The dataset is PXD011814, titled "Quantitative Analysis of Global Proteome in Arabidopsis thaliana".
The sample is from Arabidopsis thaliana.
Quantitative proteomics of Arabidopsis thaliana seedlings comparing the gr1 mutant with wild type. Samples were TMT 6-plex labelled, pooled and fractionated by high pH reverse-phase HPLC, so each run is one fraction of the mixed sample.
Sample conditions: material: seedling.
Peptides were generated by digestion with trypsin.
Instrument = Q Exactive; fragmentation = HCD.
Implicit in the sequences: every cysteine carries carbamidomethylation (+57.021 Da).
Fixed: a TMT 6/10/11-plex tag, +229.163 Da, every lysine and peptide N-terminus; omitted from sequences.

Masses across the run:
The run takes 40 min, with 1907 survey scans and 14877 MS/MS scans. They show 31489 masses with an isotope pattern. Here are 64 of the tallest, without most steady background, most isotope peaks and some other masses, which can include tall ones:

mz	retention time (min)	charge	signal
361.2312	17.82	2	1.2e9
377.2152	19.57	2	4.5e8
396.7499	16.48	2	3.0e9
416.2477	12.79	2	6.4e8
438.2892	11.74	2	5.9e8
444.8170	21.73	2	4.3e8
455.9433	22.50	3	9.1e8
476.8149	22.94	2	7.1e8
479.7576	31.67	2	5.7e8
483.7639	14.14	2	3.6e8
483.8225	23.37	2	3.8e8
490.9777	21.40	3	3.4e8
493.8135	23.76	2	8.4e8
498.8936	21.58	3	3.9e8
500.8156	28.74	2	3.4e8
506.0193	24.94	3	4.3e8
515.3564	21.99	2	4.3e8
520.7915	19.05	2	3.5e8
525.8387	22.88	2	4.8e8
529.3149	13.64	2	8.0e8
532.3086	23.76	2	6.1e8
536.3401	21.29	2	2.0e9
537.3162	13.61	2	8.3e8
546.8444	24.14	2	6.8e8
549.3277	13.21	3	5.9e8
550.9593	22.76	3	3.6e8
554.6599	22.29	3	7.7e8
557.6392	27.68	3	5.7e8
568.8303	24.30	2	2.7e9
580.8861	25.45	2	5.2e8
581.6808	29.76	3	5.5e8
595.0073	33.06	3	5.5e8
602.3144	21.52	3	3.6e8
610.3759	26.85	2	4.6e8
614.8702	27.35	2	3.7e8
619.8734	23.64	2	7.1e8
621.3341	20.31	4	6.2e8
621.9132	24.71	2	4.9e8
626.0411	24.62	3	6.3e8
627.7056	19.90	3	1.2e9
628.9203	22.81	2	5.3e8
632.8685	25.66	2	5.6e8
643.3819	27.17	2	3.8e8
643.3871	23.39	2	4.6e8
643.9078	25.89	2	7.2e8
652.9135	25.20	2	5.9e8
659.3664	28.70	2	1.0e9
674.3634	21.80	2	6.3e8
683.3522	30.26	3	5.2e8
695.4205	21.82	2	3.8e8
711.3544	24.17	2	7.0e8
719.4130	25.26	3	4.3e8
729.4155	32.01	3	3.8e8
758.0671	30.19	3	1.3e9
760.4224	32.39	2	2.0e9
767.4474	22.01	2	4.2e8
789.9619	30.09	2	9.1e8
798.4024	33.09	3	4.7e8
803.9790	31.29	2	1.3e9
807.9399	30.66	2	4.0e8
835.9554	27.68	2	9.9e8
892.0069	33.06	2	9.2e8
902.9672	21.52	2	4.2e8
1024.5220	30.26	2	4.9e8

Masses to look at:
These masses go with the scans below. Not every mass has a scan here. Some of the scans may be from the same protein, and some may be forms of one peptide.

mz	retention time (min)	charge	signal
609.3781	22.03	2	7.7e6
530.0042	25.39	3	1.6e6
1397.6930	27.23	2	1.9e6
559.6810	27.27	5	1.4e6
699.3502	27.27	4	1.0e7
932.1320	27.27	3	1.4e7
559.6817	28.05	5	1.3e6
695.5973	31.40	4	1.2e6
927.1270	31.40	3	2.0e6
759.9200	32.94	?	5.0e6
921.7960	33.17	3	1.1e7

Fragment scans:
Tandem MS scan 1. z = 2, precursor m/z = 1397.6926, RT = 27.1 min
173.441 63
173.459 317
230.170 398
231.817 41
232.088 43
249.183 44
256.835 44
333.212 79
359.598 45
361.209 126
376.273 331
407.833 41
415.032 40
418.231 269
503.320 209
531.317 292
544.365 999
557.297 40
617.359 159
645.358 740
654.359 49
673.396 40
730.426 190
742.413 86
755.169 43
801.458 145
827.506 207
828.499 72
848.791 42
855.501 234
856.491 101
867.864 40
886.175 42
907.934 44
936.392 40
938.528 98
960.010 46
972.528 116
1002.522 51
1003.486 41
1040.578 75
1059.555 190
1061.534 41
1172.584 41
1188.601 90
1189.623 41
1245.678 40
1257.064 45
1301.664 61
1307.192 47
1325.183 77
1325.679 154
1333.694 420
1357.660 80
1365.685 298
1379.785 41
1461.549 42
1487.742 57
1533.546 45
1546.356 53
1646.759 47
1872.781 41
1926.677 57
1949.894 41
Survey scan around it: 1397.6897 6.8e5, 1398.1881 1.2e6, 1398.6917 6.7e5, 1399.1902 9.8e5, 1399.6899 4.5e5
Suggested sequence: MGINPIM(ox)M(ox)SAGELESGNAGEPAK, probability 0.99
Identified fragments:
mz,ion
376.273,y1
544.365,y3
673.396,y4
730.426,y5
801.458,y6
972.528,y8
1059.555,y9
1188.601,y10
1301.664,y11
1487.742,y13
361.209,b1
418.231,b2
531.317,b3
645.358,b4
742.413,b5
855.501,b6
1002.522,b7
938.528,b7-CH4SO
333.212,a1
503.320,a3
617.359,a4
1365.685,prec-CH4SO^2
230.170,whole tag

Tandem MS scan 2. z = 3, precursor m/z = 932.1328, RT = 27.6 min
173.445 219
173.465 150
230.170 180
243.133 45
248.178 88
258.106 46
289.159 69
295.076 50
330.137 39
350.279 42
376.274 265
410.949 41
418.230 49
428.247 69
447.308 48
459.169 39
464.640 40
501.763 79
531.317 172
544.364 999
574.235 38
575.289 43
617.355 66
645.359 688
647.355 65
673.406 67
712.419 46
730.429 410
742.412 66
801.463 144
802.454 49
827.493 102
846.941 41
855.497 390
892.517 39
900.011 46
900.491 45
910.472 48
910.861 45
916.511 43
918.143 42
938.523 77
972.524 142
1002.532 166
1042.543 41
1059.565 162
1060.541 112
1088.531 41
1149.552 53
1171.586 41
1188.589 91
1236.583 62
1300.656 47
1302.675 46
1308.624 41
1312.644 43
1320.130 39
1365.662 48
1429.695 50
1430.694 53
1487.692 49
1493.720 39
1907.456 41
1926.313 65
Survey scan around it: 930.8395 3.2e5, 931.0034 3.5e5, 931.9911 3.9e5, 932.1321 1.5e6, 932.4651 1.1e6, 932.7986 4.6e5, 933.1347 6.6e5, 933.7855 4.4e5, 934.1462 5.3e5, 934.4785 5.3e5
The same neutral mass as scan 1, in a different charge state and at about the same time. The peaks in common include scan 1's y1, y3, y4, y5, y6, y8, y9 and y10.
Suggested sequence: MGINPIM(ox)M(ox)SAGELESGNAGEPAK, probability 0.99
Identified fragments:
mz,ion
376.274,y1
447.308,y2
544.364,y3
673.406,y4
730.429,y5
801.463,y6
972.524,y8
1059.565,y9
1188.589,y10
418.230,b2
531.317,b3
645.359,b4
742.412,b5
855.497,b6
1002.532,b7
1149.552,b8
1236.583,b9
1493.720,b12
712.419,y5-H2O
1042.543,y9-NH3
1171.586,y10-NH3
1300.656,b11-CH4SO
1429.695,b12-CH4SO
827.493,a6
243.133,int(EL)
258.106,int(AGE)
295.076,int(M(ox)M(ox))
330.137,int(SGNA)
230.170,whole tag
1430.694,b12-CH4SO+i

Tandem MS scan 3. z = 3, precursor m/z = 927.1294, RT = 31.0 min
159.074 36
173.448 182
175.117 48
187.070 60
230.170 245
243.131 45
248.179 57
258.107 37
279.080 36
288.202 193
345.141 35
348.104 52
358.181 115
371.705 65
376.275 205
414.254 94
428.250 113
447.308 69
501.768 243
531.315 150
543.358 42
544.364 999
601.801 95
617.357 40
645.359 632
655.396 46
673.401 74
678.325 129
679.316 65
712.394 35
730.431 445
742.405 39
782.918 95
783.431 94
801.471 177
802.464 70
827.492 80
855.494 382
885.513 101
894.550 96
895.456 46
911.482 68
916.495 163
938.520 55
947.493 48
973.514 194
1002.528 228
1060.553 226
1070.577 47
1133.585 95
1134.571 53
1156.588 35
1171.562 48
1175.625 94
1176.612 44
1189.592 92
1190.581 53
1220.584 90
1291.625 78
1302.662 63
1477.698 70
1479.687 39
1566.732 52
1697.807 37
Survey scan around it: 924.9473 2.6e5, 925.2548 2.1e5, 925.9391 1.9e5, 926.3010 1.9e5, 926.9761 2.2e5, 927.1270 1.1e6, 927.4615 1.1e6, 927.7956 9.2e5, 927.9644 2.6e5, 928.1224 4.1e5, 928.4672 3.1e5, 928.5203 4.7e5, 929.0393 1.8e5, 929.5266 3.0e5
Relative to scan 1, the neutral mass is about 15.00 Da lighter. Shared peaks include that scan's b5, b6, b7, y1, y3, y4, y5 and y6.
Suggested sequence: MGINPIM(ox)MSAGELESGN(deam)AGEPAK, probability 0.99
Identified fragments:
mz,ion
376.275,y1
447.308,y2
544.364,y3
673.401,y4
730.431,y5
801.471,y6
916.495,y7
973.514,y8
1060.553,y9
1189.592,y10
1302.662,y11
531.315,b3
645.359,b4
742.405,b5
855.494,b6
1002.528,b7
1133.585,b8
1220.584,b9
1291.625,b10
1477.698,b12
655.396,y4-H2O
1171.562,y10-H2O
159.074,int(SA)
187.070,int(GE)
243.131,int(EL)
258.107,int(AGE)
345.141,int(SAGE)
358.181,int(PIM(ox))
230.170,whole tag

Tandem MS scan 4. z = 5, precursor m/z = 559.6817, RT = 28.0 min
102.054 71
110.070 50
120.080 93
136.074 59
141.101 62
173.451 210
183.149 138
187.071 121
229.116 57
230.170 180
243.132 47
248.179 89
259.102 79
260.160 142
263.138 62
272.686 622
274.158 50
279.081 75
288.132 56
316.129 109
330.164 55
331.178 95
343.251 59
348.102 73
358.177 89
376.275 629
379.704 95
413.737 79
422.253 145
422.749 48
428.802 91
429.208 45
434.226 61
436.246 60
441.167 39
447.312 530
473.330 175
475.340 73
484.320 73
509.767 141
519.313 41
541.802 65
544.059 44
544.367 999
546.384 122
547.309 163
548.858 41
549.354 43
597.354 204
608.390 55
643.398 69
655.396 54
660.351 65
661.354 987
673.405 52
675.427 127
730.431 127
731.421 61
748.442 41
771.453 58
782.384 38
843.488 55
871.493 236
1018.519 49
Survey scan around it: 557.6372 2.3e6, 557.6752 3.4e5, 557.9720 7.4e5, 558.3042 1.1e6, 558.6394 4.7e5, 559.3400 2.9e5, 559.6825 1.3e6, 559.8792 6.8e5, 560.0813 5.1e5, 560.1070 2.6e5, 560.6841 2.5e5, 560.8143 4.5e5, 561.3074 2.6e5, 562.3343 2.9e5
Same neutral mass as scan 1, in a different charge state. A modification may sit on another residue here, which would move the fragments between the two sites. Recurring here: scan 1's y1, y3, y4 and y5.
Suggested sequence: M(ox)GINPIM(ox)MSAGELESGNAGEPAK, probability 0.90
Identified fragments:
mz,ion
376.275,y1
447.312,y2
544.367,y3
272.686,y3^2
673.405,y4
730.431,y5
434.226,b2
547.309,b3
661.354,b4
871.493,b6
1018.519,b7
655.396,y4-H2O
597.354,b4-CH4SO
519.313,a3
187.071,int(GE)
243.132,int(EL)
259.102,int(SGN)
279.081,int(M(ox)M)
330.164,int(LES)
358.177,int(PIM(ox))
102.054,imm(E)
230.170,whole tag

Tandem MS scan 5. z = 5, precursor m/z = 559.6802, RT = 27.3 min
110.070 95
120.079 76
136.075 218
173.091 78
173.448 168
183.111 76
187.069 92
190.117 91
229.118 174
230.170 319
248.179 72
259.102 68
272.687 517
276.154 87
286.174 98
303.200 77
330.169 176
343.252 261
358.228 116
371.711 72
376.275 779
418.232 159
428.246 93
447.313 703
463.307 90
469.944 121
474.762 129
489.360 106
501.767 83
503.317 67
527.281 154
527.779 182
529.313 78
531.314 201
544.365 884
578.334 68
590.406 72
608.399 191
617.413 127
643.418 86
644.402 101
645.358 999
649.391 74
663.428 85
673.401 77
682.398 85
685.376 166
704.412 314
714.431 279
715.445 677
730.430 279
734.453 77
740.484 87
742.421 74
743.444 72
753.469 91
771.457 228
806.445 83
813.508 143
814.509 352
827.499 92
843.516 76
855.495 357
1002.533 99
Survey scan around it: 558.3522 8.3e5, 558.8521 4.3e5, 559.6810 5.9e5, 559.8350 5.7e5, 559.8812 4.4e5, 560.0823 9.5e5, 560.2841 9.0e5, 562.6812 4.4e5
The same neutral mass as scan 1, in a different charge state and at about the same time. Recurring here: scan 1's b2, b3, b4, b6, b7, y1, y3 and y5.
Suggested sequence: MGINPIM(ox)M(ox)SAGELESGNAGEPAK, probability 0.99
Identified fragments:
mz,ion
376.275,y1
447.313,y2
544.365,y3
272.687,y3^2
730.430,y5
418.232,b2
531.314,b3
645.358,b4
855.495,b6
1002.533,b7
503.317,a3
827.499,a6
187.069,int(GE)
259.102,int(SGN)
330.169,int(LES)
230.170,whole tag

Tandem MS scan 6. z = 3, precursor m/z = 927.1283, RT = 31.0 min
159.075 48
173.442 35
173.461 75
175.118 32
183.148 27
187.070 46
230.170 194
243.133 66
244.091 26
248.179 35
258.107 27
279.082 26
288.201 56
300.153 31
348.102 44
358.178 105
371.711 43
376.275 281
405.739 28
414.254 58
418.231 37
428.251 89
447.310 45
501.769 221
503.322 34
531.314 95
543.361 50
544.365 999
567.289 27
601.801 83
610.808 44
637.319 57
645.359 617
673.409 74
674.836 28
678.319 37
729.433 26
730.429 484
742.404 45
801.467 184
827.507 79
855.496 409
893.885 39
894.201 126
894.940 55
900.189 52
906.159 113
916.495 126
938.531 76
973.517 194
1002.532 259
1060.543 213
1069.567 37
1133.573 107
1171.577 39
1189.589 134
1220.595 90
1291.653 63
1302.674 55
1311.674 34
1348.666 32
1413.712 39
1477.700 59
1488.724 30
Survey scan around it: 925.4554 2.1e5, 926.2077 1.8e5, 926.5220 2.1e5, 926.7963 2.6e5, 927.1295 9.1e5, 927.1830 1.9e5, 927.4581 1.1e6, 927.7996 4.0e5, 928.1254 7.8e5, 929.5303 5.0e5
The same precursor as scan 3 and at about the same time. Recurring here: scan 3's y4, y5, y6, y7, y8, y9, y10 and y11.
Suggested sequence: MGINPIM(ox)MSAGELESGN(deam)AGEPAK, probability 0.99
Identified fragments:
mz,ion
376.275,y1
447.310,y2
544.365,y3
673.409,y4
730.429,y5
801.467,y6
916.495,y7
973.517,y8
1060.543,y9
1189.589,y10
1302.674,y11
1488.724,y13
418.231,b2
531.314,b3
645.359,b4
742.404,b5
855.496,b6
1002.532,b7
1133.573,b8
1220.595,b9
1291.653,b10
1348.666,b11
1477.700,b12
1171.577,y10-H2O
1413.712,y12-H2O
938.531,b7-CH4SO
1069.567,b8-CH4SO
503.322,a3
159.075,int(SA)
187.070,int(GE)
243.133,int(EL)
244.091,int(GN(deam)A)
258.107,int(AGE)
279.082,int(M(ox)M)
300.153,int(GEL)
358.178,int(PIM(ox))
230.170,whole tag

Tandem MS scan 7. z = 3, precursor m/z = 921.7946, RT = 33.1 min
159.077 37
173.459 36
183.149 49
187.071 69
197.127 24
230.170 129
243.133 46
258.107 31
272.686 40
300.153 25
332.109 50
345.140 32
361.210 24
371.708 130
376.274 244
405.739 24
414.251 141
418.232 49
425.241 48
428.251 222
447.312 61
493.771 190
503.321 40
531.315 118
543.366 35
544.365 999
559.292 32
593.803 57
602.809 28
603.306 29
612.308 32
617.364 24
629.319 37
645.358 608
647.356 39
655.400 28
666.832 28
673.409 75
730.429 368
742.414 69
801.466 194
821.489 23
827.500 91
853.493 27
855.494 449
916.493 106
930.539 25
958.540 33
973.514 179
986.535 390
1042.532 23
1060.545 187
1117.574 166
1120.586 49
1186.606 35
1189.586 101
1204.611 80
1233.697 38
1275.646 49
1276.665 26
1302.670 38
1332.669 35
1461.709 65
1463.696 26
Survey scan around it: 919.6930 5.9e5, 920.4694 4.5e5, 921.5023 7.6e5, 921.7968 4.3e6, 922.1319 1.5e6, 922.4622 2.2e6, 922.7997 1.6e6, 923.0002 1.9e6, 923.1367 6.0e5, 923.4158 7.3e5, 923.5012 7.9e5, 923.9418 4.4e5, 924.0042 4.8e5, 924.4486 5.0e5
Relative to scan 6, this peptide measures about 16.00 Da lighter. Shared peaks include that scan's y4, y5, y6, y7, y8, y9, y10 and y11. Shifted by that mass: that scan's b7 to 986.535, b8 to 1117.574, b9 to 1204.611, b10 to 1275.646, b11 to 1332.669.
Suggested sequence: MGINPIMMSAGELESGN(deam)AGEPAK, probability 0.99
Identified fragments:
mz,ion
376.274,y1
447.312,y2
544.365,y3
272.686,y3^2
673.409,y4
730.429,y5
801.466,y6
916.493,y7
973.514,y8
1060.545,y9
1189.586,y10
1302.670,y11
361.210,b1
418.232,b2
531.315,b3
645.358,b4
742.414,b5
855.494,b6
986.535,b7
1117.574,b8
1204.611,b9
1275.646,b10
1332.669,b11
1461.709,b12
655.400,y4-H2O
1042.532,y9-H2O
1186.606,b9-H2O
503.321,a3
617.364,a4
827.500,a6
958.540,a7
159.077,int(SA)
187.071,int(GE)
243.133,int(EL)
258.107,int(AGE)
300.153,int(GEL)
345.140,int(SAGE)
230.170,whole tag

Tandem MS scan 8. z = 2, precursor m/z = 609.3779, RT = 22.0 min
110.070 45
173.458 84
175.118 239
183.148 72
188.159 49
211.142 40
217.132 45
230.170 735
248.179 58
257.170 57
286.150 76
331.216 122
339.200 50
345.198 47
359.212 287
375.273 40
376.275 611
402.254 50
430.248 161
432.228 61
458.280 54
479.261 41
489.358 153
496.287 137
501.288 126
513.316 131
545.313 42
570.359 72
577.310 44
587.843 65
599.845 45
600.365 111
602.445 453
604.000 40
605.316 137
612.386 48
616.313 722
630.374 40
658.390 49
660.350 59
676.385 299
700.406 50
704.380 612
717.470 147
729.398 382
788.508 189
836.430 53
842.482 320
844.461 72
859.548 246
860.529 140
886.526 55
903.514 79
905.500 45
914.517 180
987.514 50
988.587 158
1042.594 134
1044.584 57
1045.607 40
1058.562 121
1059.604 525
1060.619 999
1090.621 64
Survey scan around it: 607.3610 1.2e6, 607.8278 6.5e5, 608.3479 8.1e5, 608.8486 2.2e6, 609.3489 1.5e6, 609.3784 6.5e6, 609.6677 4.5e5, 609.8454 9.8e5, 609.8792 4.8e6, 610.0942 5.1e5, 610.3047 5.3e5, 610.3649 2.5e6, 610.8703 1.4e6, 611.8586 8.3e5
Suggested sequence: EAADLIK, probability 0.99
Identified fragments:
mz,ion
376.275,y1
489.358,y2
602.445,y3
717.470,y4
788.508,y5
859.548,y6
359.212,b1
430.248,b2
501.288,b3
616.313,b4
729.398,b5
842.482,b6
331.216,a1
402.254,a2
600.365,prec-H2O^2
230.170,whole tag

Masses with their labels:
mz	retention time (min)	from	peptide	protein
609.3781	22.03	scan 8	EAADLIK	RCA
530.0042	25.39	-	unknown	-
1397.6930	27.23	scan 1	MGINPIM(ox)M(ox)SAGELESGNAGEPAK	RCA
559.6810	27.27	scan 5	MGINPIM(ox)M(ox)SAGELESGNAGEPAK	RCA
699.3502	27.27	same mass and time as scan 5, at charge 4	MGINPIM(ox)M(ox)SAGELESGNAGEPAK	RCA
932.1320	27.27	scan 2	MGINPIM(ox)M(ox)SAGELESGNAGEPAK	RCA
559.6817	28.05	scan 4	M(ox)GINPIM(ox)MSAGELESGNAGEPAK	RCA
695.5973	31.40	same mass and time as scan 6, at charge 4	MGINPIM(ox)MSAGELESGN(deam)AGEPAK	RCA
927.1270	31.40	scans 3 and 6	MGINPIM(ox)MSAGELESGN(deam)AGEPAK	RCA
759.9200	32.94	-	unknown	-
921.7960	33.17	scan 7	MGINPIMMSAGELESGN(deam)AGEPAK	RCA

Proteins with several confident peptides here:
- Scans 1, 2, 3, 4, 5, 6, 7 and 8: 2 peptides of Ribulose bisphosphate carboxylase/oxygenase activase, chloroplastic (RCA, P10896). These scans cover residues 182-204 and 212-218 of its 474 residues.